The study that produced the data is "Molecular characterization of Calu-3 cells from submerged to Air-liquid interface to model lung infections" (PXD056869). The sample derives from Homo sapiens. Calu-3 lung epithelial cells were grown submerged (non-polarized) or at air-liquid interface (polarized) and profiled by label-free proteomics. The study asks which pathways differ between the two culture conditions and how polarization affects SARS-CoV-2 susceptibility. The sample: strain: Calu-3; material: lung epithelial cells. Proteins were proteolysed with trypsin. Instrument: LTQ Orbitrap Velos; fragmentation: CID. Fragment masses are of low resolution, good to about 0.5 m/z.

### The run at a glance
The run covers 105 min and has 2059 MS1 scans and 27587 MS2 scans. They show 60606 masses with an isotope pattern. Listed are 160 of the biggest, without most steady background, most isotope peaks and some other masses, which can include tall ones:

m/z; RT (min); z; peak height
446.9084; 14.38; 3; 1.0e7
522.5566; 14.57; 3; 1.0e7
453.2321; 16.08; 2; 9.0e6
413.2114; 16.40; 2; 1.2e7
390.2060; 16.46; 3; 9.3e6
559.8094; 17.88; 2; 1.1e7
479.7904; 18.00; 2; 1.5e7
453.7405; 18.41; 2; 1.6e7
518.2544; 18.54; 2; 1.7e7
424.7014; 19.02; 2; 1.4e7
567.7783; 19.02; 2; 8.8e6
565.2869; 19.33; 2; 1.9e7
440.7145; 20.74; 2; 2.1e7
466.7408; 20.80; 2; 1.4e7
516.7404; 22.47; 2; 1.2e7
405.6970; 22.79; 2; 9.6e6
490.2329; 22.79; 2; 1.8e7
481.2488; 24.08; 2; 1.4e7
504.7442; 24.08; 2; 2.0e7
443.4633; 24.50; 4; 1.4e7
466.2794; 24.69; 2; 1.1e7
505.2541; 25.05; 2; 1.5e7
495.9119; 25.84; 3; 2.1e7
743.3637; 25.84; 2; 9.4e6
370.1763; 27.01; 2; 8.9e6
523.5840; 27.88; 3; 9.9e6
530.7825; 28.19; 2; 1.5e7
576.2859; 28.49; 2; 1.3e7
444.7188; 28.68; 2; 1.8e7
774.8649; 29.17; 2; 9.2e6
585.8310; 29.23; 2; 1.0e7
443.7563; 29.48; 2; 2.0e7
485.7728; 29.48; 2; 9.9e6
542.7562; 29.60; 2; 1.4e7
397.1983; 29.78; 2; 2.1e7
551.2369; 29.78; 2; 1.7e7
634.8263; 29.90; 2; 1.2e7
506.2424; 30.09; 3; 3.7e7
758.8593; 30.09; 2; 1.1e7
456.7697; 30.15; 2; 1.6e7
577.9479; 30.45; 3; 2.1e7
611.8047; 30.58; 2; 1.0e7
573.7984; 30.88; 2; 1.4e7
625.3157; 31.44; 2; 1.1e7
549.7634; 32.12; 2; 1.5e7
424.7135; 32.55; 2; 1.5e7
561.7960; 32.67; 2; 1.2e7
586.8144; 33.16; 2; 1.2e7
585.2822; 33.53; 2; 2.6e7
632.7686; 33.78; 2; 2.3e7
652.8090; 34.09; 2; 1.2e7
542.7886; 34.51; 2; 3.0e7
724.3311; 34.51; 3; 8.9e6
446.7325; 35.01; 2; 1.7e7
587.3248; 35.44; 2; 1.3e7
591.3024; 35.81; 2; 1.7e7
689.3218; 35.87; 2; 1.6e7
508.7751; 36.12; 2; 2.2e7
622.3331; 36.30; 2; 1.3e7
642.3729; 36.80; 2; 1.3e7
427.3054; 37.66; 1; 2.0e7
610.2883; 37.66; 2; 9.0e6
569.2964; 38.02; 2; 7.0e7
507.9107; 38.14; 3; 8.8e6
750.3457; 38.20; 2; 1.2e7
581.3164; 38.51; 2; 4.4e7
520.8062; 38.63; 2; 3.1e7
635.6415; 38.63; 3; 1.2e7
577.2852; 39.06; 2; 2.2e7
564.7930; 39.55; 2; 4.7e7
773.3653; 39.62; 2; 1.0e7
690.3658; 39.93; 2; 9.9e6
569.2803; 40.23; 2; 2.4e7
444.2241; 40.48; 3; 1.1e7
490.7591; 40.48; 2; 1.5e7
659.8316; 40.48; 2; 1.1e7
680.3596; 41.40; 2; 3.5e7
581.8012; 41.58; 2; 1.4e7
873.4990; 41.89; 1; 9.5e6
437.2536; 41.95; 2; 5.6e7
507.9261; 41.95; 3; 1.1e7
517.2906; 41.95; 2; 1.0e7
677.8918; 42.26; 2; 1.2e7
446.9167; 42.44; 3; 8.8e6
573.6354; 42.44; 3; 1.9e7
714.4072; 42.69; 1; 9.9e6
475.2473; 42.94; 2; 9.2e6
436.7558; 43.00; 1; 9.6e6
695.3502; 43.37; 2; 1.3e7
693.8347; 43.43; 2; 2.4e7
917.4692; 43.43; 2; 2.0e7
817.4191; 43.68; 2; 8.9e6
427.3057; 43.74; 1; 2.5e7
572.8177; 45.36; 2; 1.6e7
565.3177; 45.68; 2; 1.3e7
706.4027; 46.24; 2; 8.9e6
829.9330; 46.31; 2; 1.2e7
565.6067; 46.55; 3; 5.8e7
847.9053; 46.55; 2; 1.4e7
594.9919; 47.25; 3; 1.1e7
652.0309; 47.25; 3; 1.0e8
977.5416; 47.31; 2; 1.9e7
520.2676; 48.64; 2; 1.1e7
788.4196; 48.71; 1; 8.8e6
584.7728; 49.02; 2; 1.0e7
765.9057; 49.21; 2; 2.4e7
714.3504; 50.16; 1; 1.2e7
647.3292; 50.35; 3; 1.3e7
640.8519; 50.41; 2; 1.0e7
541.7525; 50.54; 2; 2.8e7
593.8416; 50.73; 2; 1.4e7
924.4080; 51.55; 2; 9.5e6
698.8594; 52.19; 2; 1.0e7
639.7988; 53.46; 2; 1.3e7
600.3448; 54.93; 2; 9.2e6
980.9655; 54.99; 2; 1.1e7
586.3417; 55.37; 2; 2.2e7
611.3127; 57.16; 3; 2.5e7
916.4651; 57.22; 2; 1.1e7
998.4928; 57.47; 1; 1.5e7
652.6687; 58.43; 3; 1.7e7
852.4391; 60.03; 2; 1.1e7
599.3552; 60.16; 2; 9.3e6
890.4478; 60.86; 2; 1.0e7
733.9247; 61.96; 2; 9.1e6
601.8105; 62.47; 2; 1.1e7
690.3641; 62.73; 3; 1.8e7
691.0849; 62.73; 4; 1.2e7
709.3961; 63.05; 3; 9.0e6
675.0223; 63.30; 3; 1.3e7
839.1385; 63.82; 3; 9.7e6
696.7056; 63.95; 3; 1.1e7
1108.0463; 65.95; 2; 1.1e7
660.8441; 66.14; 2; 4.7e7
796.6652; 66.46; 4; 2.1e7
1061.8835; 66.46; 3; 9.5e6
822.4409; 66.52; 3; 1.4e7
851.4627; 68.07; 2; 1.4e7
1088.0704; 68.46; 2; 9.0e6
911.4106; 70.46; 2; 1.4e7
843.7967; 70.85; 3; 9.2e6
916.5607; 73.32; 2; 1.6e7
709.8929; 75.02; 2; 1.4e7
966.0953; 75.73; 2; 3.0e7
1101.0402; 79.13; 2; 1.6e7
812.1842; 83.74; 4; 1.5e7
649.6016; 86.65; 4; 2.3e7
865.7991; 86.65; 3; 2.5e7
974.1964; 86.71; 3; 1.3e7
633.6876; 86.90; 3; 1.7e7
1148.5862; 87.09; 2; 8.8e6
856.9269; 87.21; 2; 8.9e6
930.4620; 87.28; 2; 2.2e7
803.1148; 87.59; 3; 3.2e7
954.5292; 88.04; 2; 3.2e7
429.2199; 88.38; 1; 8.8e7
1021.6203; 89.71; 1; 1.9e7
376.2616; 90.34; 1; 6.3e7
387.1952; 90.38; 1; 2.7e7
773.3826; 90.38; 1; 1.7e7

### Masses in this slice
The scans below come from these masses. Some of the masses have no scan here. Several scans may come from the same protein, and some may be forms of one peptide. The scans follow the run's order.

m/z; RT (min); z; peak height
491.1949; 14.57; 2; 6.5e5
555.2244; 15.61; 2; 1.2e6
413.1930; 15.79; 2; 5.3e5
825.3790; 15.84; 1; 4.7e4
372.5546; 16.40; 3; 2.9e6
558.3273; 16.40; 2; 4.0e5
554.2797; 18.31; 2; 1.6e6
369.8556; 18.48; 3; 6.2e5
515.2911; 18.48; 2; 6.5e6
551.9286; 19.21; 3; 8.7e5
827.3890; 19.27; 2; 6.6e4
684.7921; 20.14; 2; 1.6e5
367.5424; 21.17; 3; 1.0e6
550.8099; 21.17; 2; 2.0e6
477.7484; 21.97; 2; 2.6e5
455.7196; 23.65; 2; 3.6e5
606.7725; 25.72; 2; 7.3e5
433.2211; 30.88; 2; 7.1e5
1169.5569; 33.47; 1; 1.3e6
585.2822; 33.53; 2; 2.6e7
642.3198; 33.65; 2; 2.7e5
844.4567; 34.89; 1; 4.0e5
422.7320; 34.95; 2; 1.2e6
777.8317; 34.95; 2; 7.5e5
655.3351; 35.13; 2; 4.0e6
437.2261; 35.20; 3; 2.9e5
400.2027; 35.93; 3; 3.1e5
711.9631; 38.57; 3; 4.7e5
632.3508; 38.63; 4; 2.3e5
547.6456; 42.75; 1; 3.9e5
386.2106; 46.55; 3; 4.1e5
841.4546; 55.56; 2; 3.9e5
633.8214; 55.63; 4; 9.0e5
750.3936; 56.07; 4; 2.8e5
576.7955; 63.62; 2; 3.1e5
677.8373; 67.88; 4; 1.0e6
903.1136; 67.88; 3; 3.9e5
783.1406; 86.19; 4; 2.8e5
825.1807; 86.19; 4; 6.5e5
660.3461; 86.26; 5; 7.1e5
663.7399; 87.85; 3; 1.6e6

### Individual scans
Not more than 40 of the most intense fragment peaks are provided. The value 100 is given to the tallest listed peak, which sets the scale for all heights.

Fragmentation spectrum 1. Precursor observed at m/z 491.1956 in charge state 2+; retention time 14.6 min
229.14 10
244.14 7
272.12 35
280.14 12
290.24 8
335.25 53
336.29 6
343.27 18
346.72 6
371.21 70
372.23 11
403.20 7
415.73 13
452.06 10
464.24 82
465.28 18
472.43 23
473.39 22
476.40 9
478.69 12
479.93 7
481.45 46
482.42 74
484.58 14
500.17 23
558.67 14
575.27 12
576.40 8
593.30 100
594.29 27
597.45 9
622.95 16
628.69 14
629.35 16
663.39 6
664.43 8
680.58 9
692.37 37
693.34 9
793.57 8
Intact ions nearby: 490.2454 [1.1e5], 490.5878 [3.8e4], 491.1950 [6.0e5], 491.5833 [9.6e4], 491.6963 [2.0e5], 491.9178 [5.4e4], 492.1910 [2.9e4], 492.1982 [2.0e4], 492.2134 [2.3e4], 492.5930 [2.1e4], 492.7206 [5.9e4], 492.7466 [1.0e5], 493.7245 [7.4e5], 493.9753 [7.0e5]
Proposed sequence: EC(cam)VEEC(cam)R
Confidence in the match: confident, 98%
Source protein: Receptor tyrosine-protein kinase erbB-2 (ERBB2, P04626)
Peak identities: y4 593.30, y3 464.24, parent-H2O^2 482.42, b3-H2O 371.21, y2 335.25, y5 692.37, b2-H2O 272.12, y4 M+1 594.29, b4-H2O 500.17, y3 M+1 465.28, b5-H2O 629.35, y4-H2O 575.27, b3-H2O M+1 372.23, y5 M+1 693.34, b2 290.24, y5^2 346.72

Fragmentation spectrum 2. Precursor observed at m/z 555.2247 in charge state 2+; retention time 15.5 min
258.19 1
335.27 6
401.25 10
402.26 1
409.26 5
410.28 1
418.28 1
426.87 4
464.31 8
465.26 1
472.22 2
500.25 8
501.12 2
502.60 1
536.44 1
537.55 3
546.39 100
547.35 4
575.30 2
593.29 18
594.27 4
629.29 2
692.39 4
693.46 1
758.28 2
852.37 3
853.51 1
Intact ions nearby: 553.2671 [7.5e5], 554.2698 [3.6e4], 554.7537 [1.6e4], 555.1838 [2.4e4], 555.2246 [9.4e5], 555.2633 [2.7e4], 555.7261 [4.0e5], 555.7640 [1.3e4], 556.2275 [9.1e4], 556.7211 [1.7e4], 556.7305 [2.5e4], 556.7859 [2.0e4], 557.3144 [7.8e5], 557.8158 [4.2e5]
Relative to scan 1, this peptide measures about 128.06 Da heavier. The peaks in common include scan 1's y2, y3, y4 and y5.
Proposed sequence: QEC(cam)VEEC(cam)R
Confidence in the match: confident, 99%
Source protein: Receptor tyrosine-protein kinase erbB-2 (ERBB2, P04626)
Peak identities: parent-H2O^2 546.39, y4 593.29, b3-NH3 401.25, y3 464.31, b4-NH3 500.25, y2 335.27, y4 M+1 594.27, y5 692.39, y6^2 426.87, y6 852.37, b5-NH3 629.29, b4-NH3 M+1 501.12, b6-NH3 758.28, y4-H2O 575.30, y3 M+1 465.26, y6 M+1 853.51, b2 258.19, y5 M+1 693.46, b3-NH3 M+1 402.26

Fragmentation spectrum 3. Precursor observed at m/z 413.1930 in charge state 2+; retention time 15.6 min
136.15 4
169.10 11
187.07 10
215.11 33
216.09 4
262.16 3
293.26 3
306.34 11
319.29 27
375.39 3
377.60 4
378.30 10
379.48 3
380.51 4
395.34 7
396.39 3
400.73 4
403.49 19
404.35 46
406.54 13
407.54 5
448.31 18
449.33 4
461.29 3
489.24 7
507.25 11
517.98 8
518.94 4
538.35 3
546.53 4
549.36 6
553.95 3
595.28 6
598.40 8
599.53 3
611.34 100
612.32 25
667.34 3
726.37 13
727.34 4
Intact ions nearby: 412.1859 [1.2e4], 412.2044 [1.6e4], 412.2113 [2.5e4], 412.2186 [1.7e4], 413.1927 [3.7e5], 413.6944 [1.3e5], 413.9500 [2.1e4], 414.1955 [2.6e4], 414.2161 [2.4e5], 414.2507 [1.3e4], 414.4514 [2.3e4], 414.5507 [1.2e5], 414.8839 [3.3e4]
Proposed sequence: VDYEGSR
Confidence in the match: confident, 99%
Source protein: Protein disulfide-isomerase A4 (PDIA4, P13667)
Peak identities: y5 611.34, parent-H2O^2 404.35, b2 215.11, y3 319.29, y5 M+1 612.32, y4 448.31, y6 726.37, y5^2 306.34, b4 507.25, a2 187.07, b3 378.30, b4-H2O 489.24, y6 M+1 727.34, imm(Y) 136.15, y4 M+1 449.33, b3 M+1 379.48, y2 262.16

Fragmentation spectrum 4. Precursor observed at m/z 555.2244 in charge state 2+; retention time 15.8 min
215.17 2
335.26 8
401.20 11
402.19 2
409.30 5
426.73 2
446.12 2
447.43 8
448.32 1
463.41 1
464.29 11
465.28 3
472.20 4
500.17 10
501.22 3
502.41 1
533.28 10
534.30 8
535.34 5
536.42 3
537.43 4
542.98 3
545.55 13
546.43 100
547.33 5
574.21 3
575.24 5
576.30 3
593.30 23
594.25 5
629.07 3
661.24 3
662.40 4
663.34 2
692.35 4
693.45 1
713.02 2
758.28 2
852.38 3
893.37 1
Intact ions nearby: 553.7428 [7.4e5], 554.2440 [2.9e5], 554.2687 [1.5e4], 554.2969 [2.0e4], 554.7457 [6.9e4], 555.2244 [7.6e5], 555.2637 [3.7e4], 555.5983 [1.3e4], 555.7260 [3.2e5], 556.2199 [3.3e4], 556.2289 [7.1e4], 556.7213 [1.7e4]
Same precursor as scan 2 and at about the same time. Recurring here: scan 2's y2, y3, y4, y5, y6 and y6^2.
Proposed sequence: QEC(cam)VEEC(cam)R
Confidence in the match: confident, 99%
Source protein: Receptor tyrosine-protein kinase erbB-2 (ERBB2, P04626)
Peak identities: parent-H2O^2 546.43, y4 593.30, b3-NH3 401.20, y3 464.29, b4-NH3 500.17, y2 335.26, y4 M+1 594.25, y4-H2O 575.24, y5 692.35, y6 852.38, b4-NH3 M+1 501.22, y3 M+1 465.28, y6^2 426.73, b3-NH3 M+1 402.19, b6-NH3 758.28, y5 M+1 693.45

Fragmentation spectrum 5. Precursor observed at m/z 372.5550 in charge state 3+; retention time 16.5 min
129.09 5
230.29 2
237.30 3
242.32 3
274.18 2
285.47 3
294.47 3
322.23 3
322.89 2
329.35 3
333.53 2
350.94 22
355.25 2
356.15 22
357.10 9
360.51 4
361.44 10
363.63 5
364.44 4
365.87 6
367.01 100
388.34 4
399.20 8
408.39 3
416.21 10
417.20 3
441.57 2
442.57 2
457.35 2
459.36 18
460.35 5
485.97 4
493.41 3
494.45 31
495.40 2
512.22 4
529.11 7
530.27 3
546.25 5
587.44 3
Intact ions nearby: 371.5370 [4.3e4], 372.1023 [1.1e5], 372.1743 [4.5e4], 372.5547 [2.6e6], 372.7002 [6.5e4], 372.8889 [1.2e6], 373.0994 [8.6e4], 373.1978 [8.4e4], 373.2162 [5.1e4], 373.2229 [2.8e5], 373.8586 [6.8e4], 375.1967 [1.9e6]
Proposed sequence: GAEITGKAIQK
Confidence in the match: confident, 99%
Source protein: Spartin (SPART, Q8N0X7)
Peak identities: parent-H2O^3 367.01, y9^2 494.45, b8-H2O^2 or b8-NH3^2 356.15, y4 459.36, y4 M+1 460.35, y3 388.34, y5^2 294.47, b7^2 329.35, y5 587.44, y6^2 322.89

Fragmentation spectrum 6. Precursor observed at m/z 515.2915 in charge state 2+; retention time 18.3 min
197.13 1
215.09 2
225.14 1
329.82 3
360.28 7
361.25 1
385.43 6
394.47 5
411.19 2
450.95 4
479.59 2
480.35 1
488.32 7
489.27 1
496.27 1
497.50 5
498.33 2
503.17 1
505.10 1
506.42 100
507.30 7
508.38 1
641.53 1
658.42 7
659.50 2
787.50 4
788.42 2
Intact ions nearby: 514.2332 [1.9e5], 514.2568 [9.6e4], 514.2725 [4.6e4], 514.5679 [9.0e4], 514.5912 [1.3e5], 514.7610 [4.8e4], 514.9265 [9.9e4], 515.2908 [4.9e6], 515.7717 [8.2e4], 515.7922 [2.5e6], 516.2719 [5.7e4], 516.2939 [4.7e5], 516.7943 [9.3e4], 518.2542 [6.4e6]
Proposed sequence: EIEGLKGQR
Confidence in the match: confident, 99%
Source protein: Keratin, type II cytoskeletal 8 (KRT8, P05787) (or a close relative)
Peak identities: parent-H2O^2 506.42, y6 658.42, y4 488.32, y3 360.28, y7^2 394.47, y7 787.50, y8^2 450.95, y6^2 329.82, a2 215.09, y6 M+1 659.50, b4-H2O 411.19, y7 M+1 788.42, y4 M+1 489.27, y3 M+1 361.25

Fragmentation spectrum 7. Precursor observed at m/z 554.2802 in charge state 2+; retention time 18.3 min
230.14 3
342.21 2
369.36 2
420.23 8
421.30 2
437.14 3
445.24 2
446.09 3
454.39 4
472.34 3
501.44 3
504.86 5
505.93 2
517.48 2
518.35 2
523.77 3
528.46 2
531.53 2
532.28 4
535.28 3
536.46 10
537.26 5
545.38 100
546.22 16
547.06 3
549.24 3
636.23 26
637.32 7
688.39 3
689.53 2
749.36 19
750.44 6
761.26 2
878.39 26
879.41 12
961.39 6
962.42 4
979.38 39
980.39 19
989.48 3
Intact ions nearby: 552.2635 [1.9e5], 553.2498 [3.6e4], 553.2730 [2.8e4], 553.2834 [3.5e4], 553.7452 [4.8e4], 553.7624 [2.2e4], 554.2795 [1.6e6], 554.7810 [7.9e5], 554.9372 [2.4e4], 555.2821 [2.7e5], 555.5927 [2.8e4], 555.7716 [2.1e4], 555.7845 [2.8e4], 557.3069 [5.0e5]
Proposed sequence: KTEISEMNR
Confidence in the match: confident, 99%
Source protein: Keratin, type II cytoskeletal 8 (KRT8, P05787) (or a close relative)
Peak identities: parent-H2O^2 545.38, y8 979.38, y5 636.23, y7 878.39, y6 749.36, y8 M+1 980.39, y7 M+1 879.41, y3 420.23, y5 M+1 637.32, y6 M+1 750.44, y8-H2O 961.39, y4-NH3 532.28, b4-H2O 454.39, b4 472.34, y4 549.24, b2 230.14, b6 688.39, b3-NH3 342.21, y3 M+1 421.30

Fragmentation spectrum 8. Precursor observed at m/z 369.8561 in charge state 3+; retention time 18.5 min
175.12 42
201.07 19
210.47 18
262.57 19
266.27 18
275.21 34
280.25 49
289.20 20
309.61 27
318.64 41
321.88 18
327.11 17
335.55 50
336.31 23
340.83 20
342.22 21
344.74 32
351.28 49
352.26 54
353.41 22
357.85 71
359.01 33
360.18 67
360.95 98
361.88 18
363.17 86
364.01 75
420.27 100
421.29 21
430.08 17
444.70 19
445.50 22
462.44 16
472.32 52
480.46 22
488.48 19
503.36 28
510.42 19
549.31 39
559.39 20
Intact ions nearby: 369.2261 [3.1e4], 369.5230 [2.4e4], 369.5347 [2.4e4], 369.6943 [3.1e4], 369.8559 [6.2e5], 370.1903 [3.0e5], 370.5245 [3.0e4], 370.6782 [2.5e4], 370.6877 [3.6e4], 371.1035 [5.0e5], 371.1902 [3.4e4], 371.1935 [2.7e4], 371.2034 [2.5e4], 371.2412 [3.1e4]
The same neutral mass as scan 7, in a different charge state and at about the same time. Recurring here: scan 7's b4, y3 and y4.
Proposed sequence: KTEISEMNR
Confidence in the match: confident, 99%
Source protein: Keratin, type II cytoskeletal 8 (KRT8, P05787) (or a close relative)
Peak identities: y3 420.27, b4 472.32, b5^2 280.25, y1 175.12, y5^2 318.64, y4 549.31, y4^2 275.21, b6^2 344.74, y3 M+1 421.29, b3-NH3 342.22, y2 289.20, b5 559.39

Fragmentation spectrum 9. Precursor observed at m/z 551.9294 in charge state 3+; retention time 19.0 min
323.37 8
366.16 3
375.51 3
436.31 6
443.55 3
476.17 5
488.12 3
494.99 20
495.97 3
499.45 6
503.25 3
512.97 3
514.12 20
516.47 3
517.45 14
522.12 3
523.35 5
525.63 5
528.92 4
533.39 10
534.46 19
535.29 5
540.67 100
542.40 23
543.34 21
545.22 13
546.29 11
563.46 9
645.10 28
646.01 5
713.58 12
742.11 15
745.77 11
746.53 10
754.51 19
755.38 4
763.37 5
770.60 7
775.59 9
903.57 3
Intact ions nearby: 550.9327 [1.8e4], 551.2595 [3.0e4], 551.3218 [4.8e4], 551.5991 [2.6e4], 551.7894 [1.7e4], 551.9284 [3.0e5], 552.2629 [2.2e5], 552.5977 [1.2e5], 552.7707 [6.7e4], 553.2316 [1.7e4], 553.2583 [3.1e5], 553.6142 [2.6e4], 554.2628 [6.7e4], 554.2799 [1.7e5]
Proposed sequence: NGGHYTYSENRVEK
Confidence in the match: confident, 99%
Source protein: Parkinson disease protein 7 (PARK7, Q99497)
Peak identities: y10^2 645.10, y12^3 494.99, b13^2 754.51, y12^2 742.11, y11^2 713.58, b13-NH3^2 or b13-H2O^2 745.77, y9^2 563.46, y5^2 323.37, y13^2 770.60, y8^2 512.97, b4 366.16

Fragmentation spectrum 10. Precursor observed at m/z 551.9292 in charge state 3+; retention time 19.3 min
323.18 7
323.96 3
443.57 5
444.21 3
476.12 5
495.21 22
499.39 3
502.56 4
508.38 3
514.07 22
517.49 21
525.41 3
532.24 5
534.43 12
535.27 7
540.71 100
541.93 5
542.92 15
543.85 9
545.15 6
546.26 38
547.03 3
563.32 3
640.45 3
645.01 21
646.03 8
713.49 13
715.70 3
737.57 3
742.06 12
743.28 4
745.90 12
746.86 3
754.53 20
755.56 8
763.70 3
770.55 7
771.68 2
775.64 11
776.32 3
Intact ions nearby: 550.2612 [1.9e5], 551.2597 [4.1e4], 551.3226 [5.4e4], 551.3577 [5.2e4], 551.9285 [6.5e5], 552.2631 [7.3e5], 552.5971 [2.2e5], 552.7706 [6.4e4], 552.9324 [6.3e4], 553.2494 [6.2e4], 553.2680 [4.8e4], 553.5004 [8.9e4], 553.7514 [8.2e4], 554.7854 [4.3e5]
The same precursor as scan 9 and at about the same time. Shared peaks include that scan's b13^2, y9^2, y10^2, y11^2, y12^2, y12^3 and y13^2.
Proposed sequence: NGGHYTYSENRVEK
Confidence in the match: confident, 99%
Source protein: Parkinson disease protein 7 (PARK7, Q99497)
Peak identities: parent-H2O^3 546.26, y12^3 495.21, y13^3 514.07, y10^2 645.01, b13^2 754.53, y11^2 713.49, y12^2 742.06, y13^2 770.55, b11^2 640.45, y9^2 563.32

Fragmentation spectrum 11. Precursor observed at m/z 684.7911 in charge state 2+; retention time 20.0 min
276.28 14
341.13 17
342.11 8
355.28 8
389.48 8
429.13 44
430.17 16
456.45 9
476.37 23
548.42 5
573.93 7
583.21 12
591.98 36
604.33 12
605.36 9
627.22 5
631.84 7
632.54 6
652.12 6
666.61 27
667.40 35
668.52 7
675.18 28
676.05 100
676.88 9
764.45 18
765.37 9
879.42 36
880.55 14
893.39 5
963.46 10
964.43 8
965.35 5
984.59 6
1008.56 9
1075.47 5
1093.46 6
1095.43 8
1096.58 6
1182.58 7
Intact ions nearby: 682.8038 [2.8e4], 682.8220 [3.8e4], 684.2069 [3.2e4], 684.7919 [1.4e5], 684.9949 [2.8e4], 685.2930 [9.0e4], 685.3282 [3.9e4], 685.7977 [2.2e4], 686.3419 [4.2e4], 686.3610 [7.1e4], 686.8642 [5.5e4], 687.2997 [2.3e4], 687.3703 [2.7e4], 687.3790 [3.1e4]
Proposed sequence: GESSEDC(cam)QSLTR
Confidence in the match: confident, 99%
Source protein: Receptor tyrosine-protein kinase erbB-2 (ERBB2, P04626)
Peak identities: parent-H2O^2 676.05, y10^2 591.98, y7 879.42, y4 476.37, y6 764.45, y7 M+1 880.55, y2 276.28, y5 604.33, b9-NH3 963.46, y8 1008.56, y9 1095.43, y3 389.48, y10 1182.58, b10 1093.46, y9 M+1 1096.58, b8 893.39, y9^2 548.42, b10-H2O 1075.47

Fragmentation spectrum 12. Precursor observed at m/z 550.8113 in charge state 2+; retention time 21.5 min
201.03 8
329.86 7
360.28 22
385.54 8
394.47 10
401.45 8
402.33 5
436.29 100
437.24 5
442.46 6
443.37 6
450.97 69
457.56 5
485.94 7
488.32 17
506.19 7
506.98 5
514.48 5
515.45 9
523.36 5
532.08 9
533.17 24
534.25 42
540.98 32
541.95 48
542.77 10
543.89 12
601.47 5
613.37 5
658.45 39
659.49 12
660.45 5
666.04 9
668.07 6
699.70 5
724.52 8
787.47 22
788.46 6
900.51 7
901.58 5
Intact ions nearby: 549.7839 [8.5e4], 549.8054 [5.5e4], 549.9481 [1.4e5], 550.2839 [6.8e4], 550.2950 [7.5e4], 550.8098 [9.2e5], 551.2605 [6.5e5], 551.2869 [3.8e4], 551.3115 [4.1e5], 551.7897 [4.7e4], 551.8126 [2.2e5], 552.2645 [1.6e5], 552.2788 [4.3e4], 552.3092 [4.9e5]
Against scan 6, the neutral mass is about 71.04 Da heavier. Recurring here: that scan's y3, y4, y6, y6^2, y7, y7^2 and y8^2.
Proposed sequence: AEIEGLKGQR
Confidence in the match: confident, 99%
Source protein: Keratin, type II cytoskeletal 8 (KRT8, P05787) (or a close relative)
Peak identities: y8^2 450.97, parent-H2O^2 541.95, y6 658.45, y7 787.47, y3 360.28, y4 488.32, y6 M+1 659.49, y7^2 394.47, y9^2 515.45, b2 201.03, b7-NH3 724.52, y8 900.51, y6^2 329.86, y7 M+1 788.46, y5 601.47, b6 613.37, y8 M+1 901.58

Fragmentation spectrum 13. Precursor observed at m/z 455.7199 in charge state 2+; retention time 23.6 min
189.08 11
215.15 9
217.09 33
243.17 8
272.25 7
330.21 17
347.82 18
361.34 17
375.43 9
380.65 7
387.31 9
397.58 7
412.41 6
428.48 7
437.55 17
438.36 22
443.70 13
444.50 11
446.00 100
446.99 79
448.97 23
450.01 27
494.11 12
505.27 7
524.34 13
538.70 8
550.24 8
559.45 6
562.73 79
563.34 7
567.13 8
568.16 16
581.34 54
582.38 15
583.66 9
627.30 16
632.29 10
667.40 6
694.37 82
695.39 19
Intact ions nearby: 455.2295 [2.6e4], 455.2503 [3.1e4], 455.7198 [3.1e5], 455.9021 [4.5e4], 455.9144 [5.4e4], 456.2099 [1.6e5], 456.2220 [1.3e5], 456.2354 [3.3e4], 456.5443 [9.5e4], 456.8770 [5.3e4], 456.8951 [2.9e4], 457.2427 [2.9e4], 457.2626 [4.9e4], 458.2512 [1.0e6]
Proposed sequence: no confident match

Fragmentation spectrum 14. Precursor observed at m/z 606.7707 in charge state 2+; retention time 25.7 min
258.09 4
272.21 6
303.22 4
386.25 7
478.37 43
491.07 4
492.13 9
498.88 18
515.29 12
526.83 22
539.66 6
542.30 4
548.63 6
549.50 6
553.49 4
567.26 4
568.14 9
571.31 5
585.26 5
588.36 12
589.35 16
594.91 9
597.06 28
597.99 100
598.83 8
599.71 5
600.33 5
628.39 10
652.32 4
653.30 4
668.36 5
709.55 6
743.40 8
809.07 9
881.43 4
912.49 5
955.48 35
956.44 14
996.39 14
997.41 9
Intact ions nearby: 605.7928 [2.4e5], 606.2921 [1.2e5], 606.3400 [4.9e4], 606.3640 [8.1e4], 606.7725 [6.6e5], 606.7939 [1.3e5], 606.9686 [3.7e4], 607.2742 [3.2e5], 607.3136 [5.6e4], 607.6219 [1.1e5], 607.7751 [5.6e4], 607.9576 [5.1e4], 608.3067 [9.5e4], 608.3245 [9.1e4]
Proposed sequence: C(cam)PPDDIENPR
Confidence in the match: confident, 99%
Source protein: Integrin beta-1 (ITGB1, P05556)
Peak identities: parent-H2O^2 597.99, y8^2 478.37, y8 955.48, y9^2 526.83, y8 M+1 956.44, y4 515.29, y5 628.39, y6 743.40, y3 386.25, y2 272.21, b5 585.26, b2 258.09, b5-H2O 567.26

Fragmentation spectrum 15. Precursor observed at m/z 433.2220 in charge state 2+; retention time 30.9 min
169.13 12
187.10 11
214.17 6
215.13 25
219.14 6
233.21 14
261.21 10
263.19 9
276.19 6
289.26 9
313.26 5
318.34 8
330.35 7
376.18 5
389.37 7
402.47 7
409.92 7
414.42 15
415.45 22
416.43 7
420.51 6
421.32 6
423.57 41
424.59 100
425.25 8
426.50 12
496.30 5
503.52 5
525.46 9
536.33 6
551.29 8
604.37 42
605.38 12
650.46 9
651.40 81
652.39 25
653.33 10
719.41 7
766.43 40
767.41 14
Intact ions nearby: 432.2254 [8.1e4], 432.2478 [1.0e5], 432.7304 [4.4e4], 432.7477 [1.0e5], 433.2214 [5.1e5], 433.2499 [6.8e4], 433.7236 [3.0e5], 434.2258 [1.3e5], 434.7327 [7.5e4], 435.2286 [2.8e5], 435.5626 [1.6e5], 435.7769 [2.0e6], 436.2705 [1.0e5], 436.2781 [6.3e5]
Proposed sequence: VDDFIEK
Confidence in the match: confident, 99%
Source protein: 6-phosphogluconate dehydrogenase, decarboxylating (PGD, P52209)
Peak identities: parent-H2O^2 424.59, y5 651.40, y6 766.43, y5 M+1 652.39, b2 215.13, y6 M+1 767.41, a2 187.10, y3 389.37, b6 719.41, b3 330.35, y2 276.19, y4 536.33

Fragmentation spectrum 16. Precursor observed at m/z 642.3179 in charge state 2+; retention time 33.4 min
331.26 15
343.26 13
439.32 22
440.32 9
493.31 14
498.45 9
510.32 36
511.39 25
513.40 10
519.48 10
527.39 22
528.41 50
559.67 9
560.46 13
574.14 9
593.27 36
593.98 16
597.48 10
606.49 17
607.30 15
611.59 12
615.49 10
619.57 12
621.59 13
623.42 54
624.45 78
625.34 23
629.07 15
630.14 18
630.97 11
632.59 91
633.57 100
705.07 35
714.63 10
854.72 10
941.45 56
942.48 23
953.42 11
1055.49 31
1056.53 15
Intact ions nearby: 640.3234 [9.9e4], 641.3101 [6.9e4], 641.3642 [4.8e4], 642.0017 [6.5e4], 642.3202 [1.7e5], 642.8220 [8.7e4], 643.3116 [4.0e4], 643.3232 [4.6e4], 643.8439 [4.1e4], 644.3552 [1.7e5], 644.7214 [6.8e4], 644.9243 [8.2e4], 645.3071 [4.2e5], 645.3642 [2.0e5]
Proposed sequence: no peptide assigned

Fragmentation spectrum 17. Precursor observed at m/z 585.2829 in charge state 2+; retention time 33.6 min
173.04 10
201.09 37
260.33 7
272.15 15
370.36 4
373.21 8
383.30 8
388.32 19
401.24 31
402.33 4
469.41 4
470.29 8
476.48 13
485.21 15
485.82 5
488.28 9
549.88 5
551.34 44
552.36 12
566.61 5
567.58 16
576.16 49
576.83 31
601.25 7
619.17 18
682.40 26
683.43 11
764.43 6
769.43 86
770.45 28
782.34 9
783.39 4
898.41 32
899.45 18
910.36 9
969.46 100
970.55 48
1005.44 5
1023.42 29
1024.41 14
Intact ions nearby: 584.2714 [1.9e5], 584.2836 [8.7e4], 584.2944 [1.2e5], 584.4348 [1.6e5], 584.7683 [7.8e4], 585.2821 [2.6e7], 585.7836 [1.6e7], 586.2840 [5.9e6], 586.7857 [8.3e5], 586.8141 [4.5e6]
Proposed sequence: AEAESMYQIK
Confidence in the match: confident, 99%
Source protein: Keratin, type II cytoskeletal 8 (KRT8, P05787) (or a close relative)
Peak identities: y8 969.46, y6 769.43, parent-H2O^2 576.16, y8 M+1 970.55, y4 551.34, b2 201.09, y7 898.41, b4 401.24, b9 1023.42, y6 M+1 770.45, y5 682.40, y3 388.32, y7 M+1 899.45, b6 619.17, b3 272.15, y8^2 485.21, b9 M+1 1024.41, y8-H2O^2 476.48, y4 M+1 552.36, y5 M+1 683.43, a2 173.04, b8 910.36, b5 488.28, b7 782.34, a4 373.21, b4-H2O 383.30, b5-H2O 470.29, b6-H2O 601.25, y2 260.33, b7-H2O 764.43, y9^2 549.88, b9-H2O 1005.44, b7 M+1 783.39, y3-H2O 370.36, b4 M+1 402.33

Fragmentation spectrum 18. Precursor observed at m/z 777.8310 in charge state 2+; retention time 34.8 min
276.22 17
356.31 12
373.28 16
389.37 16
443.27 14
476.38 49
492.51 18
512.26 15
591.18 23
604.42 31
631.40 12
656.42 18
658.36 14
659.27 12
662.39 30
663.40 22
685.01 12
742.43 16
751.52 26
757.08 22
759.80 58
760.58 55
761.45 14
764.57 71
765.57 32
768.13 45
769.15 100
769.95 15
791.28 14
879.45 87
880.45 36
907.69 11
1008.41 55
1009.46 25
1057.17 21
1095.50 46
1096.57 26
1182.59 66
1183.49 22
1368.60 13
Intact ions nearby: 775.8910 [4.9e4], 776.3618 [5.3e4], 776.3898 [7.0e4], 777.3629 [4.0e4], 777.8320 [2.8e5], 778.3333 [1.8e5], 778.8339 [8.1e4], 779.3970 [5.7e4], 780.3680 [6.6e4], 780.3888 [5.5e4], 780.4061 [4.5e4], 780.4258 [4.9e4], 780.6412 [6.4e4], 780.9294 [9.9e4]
Compared with scan 11, the neutral mass is about 186.08 Da heavier. Recurring here: scan 11's y3, y4, y5, y6, y7, y8, y9 and y10. Moved by the same mass, divided by the ion's charge: that scan's y10^2 to 685.01 (y12^2 here).
Proposed sequence: WGESSEDC(cam)QSLTR
Confidence in the match: confident, 99%
Source protein: Receptor tyrosine-protein kinase erbB-2 (ERBB2, P04626)
Peak identities: parent-H2O^2 769.15, y7 879.45, y6 764.57, y10 1182.59, y8 1008.41, y4 476.38, y9 1095.50, y7 M+1 880.45, y6 M+1 765.57, y5 604.42, y9 M+1 1096.57, y8 M+1 1009.46, y10 M+1 1183.49, y11^2 656.42, y2 276.22, y3 389.37, b3 373.28, b6-H2O 658.36, b7 791.28, y12 1368.60, y12^2 685.01

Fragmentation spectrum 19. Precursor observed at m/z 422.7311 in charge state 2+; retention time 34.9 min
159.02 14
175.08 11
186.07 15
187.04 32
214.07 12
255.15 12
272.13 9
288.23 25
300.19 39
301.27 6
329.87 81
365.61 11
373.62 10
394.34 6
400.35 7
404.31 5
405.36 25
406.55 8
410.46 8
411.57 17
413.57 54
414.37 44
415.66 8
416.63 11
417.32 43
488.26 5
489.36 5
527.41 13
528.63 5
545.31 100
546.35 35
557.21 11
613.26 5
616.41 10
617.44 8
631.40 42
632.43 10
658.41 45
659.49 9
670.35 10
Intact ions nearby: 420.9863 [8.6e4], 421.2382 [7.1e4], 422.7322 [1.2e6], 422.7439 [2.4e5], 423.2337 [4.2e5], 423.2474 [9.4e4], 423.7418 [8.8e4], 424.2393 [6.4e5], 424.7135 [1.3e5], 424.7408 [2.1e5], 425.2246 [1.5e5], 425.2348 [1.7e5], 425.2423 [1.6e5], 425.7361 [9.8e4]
Proposed sequence: DALQELR
Confidence in the match: confident, 99%
Source protein: Prelamin-A/C (LMNA, P02545)
Peak identities: y4 545.31, y5^2 329.87, parent-H2O^2 413.57, y5 658.41, y3 417.32, b3 300.19, y4 M+1 546.35, b2 187.04, y2 288.23, a2 159.02, y1 175.08, b5 557.21, b6 670.35, y5 M+1 659.49, a3 272.13

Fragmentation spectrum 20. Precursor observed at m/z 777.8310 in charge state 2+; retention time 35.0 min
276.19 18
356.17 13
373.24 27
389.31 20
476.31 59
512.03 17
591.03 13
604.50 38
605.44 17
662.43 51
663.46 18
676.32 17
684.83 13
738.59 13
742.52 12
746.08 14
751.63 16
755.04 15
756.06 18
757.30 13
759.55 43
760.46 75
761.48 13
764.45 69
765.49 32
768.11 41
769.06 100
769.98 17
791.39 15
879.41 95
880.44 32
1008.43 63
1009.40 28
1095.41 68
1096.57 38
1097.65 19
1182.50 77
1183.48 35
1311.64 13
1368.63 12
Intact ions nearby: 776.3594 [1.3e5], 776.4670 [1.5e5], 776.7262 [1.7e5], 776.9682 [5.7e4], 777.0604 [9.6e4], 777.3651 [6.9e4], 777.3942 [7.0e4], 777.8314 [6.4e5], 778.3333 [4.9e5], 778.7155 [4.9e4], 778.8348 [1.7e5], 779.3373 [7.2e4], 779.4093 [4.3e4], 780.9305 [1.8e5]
The same precursor as scan 18 and at about the same time. Shared peaks include that scan's y5, y6, y7, y8, y9, y10, y12 and y12^2.
Proposed sequence: WGESSEDC(cam)QSLTR
Confidence in the match: confident, 99%
Source protein: Receptor tyrosine-protein kinase erbB-2 (ERBB2, P04626)
Peak identities: parent-H2O^2 769.06, y7 879.41, y10 1182.50, y6 764.45, y9 1095.41, y8 1008.43, y4 476.31, y5 604.50, y9 M+1 1096.57, y10 M+1 1183.48, y7 M+1 880.44, y6 M+1 765.49, y8 M+1 1009.40, b3 373.24, y3 389.31, y2 276.19, y5 M+1 605.44, b6 676.32, b7 791.39, b3-NH3 356.17, y11 1311.64, y12^2 684.83, y12 1368.63

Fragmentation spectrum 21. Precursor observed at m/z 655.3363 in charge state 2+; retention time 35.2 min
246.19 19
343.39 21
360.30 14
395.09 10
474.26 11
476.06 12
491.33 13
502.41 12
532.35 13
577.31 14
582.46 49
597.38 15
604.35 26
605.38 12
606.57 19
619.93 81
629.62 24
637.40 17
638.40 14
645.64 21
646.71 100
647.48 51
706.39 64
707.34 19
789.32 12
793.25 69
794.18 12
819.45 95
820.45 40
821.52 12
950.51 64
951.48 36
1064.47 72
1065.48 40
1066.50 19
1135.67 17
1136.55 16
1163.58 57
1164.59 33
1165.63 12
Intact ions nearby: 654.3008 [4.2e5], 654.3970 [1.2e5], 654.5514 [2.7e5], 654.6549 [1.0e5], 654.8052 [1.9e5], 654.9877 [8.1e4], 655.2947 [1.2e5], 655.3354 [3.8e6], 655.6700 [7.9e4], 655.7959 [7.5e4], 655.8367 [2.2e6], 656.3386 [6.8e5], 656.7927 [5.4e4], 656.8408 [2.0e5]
Proposed sequence: REYQELMNVK
Confidence in the match: confident, 99%
Source protein: Keratin, type II cytoskeletal 8 (KRT8, P05787) (or a close relative)
Peak identities: parent-H2O^2 646.71, b6 819.45, b8 1064.47, b7 950.51, b5 706.39, b9 1163.58, b9^2 582.46, b6 M+1 820.45, b8 M+1 1065.48, b7 M+1 951.48, b9 M+1 1164.59, y5 604.35, y2 246.19, b5 M+1 707.34, b4 577.31, y3 360.30, y4 491.33, y5 M+1 605.38, y4-NH3 474.26

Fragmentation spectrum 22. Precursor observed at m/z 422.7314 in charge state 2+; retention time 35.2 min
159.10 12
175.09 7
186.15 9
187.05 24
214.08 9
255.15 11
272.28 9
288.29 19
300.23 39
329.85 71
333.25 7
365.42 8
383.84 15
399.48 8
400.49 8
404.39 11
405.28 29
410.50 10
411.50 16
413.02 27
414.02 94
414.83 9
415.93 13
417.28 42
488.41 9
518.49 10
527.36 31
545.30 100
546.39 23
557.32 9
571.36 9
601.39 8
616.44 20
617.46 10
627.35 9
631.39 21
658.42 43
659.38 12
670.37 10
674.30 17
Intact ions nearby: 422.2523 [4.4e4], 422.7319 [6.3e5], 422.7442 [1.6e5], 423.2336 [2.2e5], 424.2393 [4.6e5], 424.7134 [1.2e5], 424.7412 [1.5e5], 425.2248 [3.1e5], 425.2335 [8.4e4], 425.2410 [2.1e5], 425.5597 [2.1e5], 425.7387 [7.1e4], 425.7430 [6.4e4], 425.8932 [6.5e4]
The same precursor as scan 19 and at about the same time. The peaks in common include that scan's b5, b6, y1, y2, y3, y4, y5 and y5^2.
Proposed sequence: DALQELR
Confidence in the match: confident, 99%
Source protein: Prelamin-A/C (LMNA, P02545)
Peak identities: y4 545.30, parent-H2O^2 414.02, y5^2 329.85, y5 658.42, y3 417.28, b3 300.23, b2 187.05, y4 M+1 546.39, y2 288.29, y5 M+1 659.38, a2 159.10, b6 670.37, b5 557.32, a3 272.28, y6^2 365.42, y1 175.09

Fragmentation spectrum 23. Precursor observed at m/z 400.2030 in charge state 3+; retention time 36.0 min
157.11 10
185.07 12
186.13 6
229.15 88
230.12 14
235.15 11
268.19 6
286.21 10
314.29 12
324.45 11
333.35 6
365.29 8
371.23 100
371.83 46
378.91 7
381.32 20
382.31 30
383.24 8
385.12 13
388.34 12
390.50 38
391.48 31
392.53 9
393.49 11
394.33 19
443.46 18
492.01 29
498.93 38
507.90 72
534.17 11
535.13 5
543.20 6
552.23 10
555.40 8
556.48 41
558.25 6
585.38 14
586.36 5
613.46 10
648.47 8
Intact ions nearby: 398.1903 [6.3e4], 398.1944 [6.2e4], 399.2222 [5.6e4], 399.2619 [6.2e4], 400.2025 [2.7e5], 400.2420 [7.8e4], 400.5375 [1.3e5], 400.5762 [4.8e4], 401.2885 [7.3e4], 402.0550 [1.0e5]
Proposed sequence: SPETHLDMLR
Confidence in the match: confident, 99%
Source protein: Receptor tyrosine-protein kinase erbB-2 (ERBB2, P04626)
Peak identities: y9^3 371.23, y8^2 507.90, y9^2 556.48, b7^2 390.50, parent-H2O^3 394.33, y7^2 443.46, b2 185.07, b3 314.29, y5^2 or b6-H2O^2 324.45, y4 534.17, a2 or y1-H2O 157.11, a3 286.21, b5 552.23

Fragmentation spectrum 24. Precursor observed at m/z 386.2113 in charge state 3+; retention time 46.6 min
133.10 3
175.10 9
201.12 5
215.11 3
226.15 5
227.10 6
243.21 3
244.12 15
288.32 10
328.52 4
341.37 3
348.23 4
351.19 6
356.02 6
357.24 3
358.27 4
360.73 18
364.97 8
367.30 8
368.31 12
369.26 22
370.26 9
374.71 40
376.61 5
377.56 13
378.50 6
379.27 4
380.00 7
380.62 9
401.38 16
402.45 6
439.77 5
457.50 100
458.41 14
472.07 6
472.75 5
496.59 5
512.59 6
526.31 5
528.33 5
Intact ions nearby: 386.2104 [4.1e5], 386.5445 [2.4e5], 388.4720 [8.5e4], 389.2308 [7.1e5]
Proposed sequence: DQFHDILIR
Confidence in the match: confident, 98%
Source protein: Programmed cell death protein 6 (PDCD6, O75340)
Peak identities: y7^2 457.50, y6-H2O^2 374.71, y3 401.38, b2 244.12, y2 288.32, y1 175.10, parent-H2O^3 380.62, y3 M+1 402.45, b4 528.33, b2-H2O 226.15

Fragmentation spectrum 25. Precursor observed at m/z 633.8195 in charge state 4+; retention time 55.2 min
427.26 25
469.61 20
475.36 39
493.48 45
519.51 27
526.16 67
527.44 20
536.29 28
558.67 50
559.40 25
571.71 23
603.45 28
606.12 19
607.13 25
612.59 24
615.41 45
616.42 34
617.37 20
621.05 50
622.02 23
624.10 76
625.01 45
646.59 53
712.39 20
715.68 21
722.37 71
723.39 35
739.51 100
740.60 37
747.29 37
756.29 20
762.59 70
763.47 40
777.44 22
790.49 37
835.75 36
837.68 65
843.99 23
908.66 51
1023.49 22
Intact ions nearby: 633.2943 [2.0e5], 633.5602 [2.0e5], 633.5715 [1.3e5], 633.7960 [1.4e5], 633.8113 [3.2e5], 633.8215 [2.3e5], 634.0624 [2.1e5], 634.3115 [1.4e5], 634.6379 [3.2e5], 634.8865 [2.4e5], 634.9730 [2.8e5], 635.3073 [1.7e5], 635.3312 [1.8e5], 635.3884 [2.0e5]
Proposed sequence: unassigned

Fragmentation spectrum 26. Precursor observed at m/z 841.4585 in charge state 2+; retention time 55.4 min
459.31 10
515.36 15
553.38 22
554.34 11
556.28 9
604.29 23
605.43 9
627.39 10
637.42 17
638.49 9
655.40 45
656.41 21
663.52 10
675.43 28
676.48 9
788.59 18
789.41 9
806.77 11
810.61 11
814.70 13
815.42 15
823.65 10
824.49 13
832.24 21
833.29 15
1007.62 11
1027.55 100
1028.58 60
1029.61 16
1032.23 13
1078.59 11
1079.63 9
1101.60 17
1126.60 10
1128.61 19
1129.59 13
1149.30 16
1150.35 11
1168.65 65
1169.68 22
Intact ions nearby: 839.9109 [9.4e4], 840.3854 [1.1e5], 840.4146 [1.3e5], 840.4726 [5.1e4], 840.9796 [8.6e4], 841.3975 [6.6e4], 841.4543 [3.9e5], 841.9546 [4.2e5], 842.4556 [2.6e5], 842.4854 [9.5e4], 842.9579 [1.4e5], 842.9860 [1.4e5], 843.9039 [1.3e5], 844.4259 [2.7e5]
Proposed sequence: TPVEEVPAAIAPFQGR
Confidence in the match: fairly confident, 90%
Source protein: Splicing factor 3B subunit 3 (SF3B3, Q15393)
Peak identities: y10 1027.55, y10 M+1 1028.58, b6 655.40, y6 675.43, y5 604.29, b6 M+1 656.41, y7 788.59, b6-H2O 637.42, b10 1007.62, b11 1078.59, y11 1126.60, a6 627.39, b11 M+1 1079.63, y7 M+1 789.41, y5 M+1 605.43, b6-H2O M+1 638.49, y6 M+1 676.48, b5 556.28

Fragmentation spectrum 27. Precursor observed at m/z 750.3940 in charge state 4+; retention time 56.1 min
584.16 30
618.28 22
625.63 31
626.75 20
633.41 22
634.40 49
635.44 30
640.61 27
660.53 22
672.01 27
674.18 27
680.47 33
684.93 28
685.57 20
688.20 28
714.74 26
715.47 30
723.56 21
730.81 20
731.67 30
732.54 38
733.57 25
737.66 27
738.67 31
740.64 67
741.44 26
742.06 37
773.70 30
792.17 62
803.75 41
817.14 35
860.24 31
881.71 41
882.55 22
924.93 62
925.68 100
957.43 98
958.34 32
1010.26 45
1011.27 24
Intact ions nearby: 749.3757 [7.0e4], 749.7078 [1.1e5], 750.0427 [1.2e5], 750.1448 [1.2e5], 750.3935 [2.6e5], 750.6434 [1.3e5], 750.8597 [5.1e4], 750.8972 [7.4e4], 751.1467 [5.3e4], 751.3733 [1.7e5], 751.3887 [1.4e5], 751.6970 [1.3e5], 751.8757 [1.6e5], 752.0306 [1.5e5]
Proposed sequence: not identified

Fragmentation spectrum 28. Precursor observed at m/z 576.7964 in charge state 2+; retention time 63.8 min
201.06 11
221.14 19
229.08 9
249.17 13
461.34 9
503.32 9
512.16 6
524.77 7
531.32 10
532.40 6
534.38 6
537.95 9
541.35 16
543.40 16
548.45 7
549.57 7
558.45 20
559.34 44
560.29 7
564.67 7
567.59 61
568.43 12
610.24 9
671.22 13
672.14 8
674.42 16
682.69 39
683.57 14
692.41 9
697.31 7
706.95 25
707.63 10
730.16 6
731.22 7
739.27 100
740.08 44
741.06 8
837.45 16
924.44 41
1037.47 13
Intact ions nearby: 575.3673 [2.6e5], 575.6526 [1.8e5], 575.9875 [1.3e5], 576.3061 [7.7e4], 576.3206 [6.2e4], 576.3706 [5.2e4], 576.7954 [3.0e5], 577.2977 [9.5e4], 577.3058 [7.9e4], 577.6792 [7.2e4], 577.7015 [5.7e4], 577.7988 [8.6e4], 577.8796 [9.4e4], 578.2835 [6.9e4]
Proposed sequence: DLSYMPIWK
Confidence in the match: confident, 99%
Source protein: Receptor tyrosine-protein kinase erbB-2 (ERBB2, P04626)
Peak identities: parent-H2O^2 567.59, y7 924.44, y6 837.45, y5 674.42, y4 543.40, y8 1037.47, a2 201.06, b4-H2O 461.34, b2 229.08, b5 610.24

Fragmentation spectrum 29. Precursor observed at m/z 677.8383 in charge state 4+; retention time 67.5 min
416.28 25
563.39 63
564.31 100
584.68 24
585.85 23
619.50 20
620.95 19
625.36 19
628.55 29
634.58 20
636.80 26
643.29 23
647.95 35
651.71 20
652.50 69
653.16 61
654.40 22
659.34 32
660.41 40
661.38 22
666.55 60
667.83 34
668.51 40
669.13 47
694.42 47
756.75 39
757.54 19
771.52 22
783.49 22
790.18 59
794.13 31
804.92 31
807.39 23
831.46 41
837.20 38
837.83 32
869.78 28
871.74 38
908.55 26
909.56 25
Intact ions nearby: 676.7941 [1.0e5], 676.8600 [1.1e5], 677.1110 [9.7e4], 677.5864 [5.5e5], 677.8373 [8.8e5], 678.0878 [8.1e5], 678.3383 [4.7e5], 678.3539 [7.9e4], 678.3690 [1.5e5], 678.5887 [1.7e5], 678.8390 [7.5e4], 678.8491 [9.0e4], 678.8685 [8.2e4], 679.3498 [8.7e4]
Proposed sequence: TPELNLDQFHDKTPYTIMFGPDK selected as M+1
Confidence in the match: fairly confident, 90%
Source protein: Calnexin (CANX, P27824)
Peak identities: y5 563.39, y6 694.42, b6 668.51, y19^3 or y13^2 756.75, y21^3 837.20, y22^3 869.78, y8 908.55, y4 416.28, y7 807.39, b7 783.49, b16^3 634.58

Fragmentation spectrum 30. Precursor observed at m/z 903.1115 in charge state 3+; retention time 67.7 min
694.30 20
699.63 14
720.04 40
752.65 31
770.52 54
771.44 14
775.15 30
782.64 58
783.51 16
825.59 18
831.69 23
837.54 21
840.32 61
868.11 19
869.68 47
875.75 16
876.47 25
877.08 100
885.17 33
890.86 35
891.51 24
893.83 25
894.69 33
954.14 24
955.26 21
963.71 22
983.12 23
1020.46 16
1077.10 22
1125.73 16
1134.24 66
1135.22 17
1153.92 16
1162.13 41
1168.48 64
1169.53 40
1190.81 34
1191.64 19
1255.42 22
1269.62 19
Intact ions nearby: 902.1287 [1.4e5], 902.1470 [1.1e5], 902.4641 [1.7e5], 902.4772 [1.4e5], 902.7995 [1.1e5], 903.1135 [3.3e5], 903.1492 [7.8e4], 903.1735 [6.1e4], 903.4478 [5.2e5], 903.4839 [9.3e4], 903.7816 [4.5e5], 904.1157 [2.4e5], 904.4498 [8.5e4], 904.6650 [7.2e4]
Proposed sequence: TPELNLDQFHDKTPYTIMFGPDK
Confidence in the match: confident, 99%
Source protein: Calnexin (CANX, P27824)
Peak identities: y19^2 1134.24, y10 1168.48, b13^2 770.52, y22^3 869.68, b12^2 720.04, y10 M+1 1169.53, y20^2 1190.81, b15-H2O^2 or y8-NH3 891.51, y16-H2O^2 954.14, y21^2 1255.42, y18^2 1077.10, y6 694.30, y11 1269.62, y14^2 825.59, y17^2 1020.46, y12^2 699.63

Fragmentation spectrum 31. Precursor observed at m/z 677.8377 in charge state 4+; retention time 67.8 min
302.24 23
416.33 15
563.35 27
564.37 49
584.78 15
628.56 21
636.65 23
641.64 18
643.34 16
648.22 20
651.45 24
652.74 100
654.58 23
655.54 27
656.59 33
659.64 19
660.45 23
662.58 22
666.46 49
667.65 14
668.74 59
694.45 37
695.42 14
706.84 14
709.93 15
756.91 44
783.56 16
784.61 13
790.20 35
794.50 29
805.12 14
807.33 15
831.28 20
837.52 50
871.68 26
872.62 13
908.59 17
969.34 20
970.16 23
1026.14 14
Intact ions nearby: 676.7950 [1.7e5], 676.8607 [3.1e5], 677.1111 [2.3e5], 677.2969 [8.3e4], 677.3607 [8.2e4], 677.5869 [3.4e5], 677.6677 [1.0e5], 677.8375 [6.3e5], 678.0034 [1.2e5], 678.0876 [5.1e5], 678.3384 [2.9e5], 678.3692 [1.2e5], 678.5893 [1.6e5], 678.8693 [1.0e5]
Proposed sequence: TPELNLDQFHDKTPYTIMFGPDK selected as M+1
Confidence in the match: fairly confident, 90%
Source protein: Calnexin (CANX, P27824)
Peak identities: y21^3 837.52, y13^2 756.91, y6 694.45, y20^3 794.50, y5 563.35, b6-NH3 651.45, y8 908.59, b7 783.56, y4 416.33, y7 807.33, y6 M+1 695.42

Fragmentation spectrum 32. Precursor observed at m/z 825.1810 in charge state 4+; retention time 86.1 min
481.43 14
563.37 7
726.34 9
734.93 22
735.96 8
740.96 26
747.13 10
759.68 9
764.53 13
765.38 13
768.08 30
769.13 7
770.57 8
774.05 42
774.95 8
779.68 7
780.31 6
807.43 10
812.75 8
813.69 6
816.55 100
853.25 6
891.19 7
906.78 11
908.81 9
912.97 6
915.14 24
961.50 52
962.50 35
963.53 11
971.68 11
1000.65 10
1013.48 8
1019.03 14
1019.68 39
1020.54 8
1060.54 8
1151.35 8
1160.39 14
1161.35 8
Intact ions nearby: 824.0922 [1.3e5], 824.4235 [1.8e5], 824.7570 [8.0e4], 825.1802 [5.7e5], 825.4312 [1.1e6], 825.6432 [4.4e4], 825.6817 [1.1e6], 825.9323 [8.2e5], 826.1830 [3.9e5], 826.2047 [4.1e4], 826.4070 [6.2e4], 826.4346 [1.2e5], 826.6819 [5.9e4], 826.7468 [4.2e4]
Proposed sequence: ELGSGLALIHHNTHLC(cam)FVHTVPWDQLFR
Confidence in the match: fairly confident, 90%
Source protein: Receptor tyrosine-protein kinase erbB-2 (ERBB2, P04626)
Peak identities: y7 961.50, y26^3 or y16-H2O^2 1019.68, y7 M+1 962.50, b14^2 740.96, y7^2 481.43, b18^2 1000.65, y8 1060.54, y4 563.37

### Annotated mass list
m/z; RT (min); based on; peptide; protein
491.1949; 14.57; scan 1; EC(cam)VEEC(cam)R; ERBB2
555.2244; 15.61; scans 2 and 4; QEC(cam)VEEC(cam)R; ERBB2
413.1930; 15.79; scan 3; VDYEGSR; PDIA4
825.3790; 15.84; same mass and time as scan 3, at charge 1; VDYEGSR; PDIA4
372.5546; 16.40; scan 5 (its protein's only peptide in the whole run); GAEITGKAIQK; SPART (rests on one peptide)
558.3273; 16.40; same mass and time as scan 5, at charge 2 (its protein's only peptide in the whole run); GAEITGKAIQK; SPART (rests on one peptide)
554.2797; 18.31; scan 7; KTEISEMNR; KRT8 (or a close relative)
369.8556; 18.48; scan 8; KTEISEMNR; KRT8 (or a close relative)
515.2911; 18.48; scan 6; EIEGLKGQR; KRT8 (or a close relative)
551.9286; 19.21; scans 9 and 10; NGGHYTYSENRVEK; PARK7
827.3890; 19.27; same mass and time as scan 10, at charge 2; NGGHYTYSENRVEK; PARK7
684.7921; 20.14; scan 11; GESSEDC(cam)QSLTR; ERBB2
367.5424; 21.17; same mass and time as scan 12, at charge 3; AEIEGLKGQR; KRT8 (or a close relative)
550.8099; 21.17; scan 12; AEIEGLKGQR; KRT8 (or a close relative)
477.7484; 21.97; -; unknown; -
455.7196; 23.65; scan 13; unknown; -
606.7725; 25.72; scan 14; C(cam)PPDDIENPR; ITGB1
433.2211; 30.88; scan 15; VDDFIEK; PGD
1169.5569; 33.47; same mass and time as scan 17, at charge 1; AEAESMYQIK; KRT8 (or a close relative)
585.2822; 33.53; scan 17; AEAESMYQIK; KRT8 (or a close relative)
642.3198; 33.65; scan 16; unknown; -
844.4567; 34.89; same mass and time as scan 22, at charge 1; DALQELR; LMNA
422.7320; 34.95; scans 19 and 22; DALQELR; LMNA
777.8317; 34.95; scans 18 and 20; WGESSEDC(cam)QSLTR; ERBB2
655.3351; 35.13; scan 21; REYQELMNVK; KRT8 (or a close relative)
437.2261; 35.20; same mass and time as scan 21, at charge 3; REYQELMNVK; KRT8 (or a close relative)
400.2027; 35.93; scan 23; SPETHLDMLR; ERBB2
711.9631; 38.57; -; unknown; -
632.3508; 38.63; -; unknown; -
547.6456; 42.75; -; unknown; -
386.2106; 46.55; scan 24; DQFHDILIR; PDCD6
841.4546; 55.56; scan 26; TPVEEVPAAIAPFQGR; SF3B3
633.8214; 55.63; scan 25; unknown; -
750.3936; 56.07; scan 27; unknown; -
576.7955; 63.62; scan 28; DLSYMPIWK; ERBB2
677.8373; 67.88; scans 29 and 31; TPELNLDQFHDKTPYTIMFGPDK selected as M+1; CANX
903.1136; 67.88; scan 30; TPELNLDQFHDKTPYTIMFGPDK; CANX
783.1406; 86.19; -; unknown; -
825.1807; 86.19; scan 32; ELGSGLALIHHNTHLC(cam)FVHTVPWDQLFR; ERBB2
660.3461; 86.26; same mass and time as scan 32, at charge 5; ELGSGLALIHHNTHLC(cam)FVHTVPWDQLFR; ERBB2
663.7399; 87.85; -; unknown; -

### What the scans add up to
- Scans 1, 2, 4, 11, 18, 20, 23, 28 and 32: 7 peptides of Receptor tyrosine-protein kinase erbB-2 (ERBB2, P04626). These scans cover residues 38-47, 205-217, 460-487, 538-545 and 607-615 of its 1255 residues.
- Scans 6, 7, 8, 12, 17 and 21: 5 peptides of Keratin, type II cytoskeletal 8 (KRT8, P05787). These scans cover residues 276-285, 304-312, 319-328 and 372-381 of its 483 residues.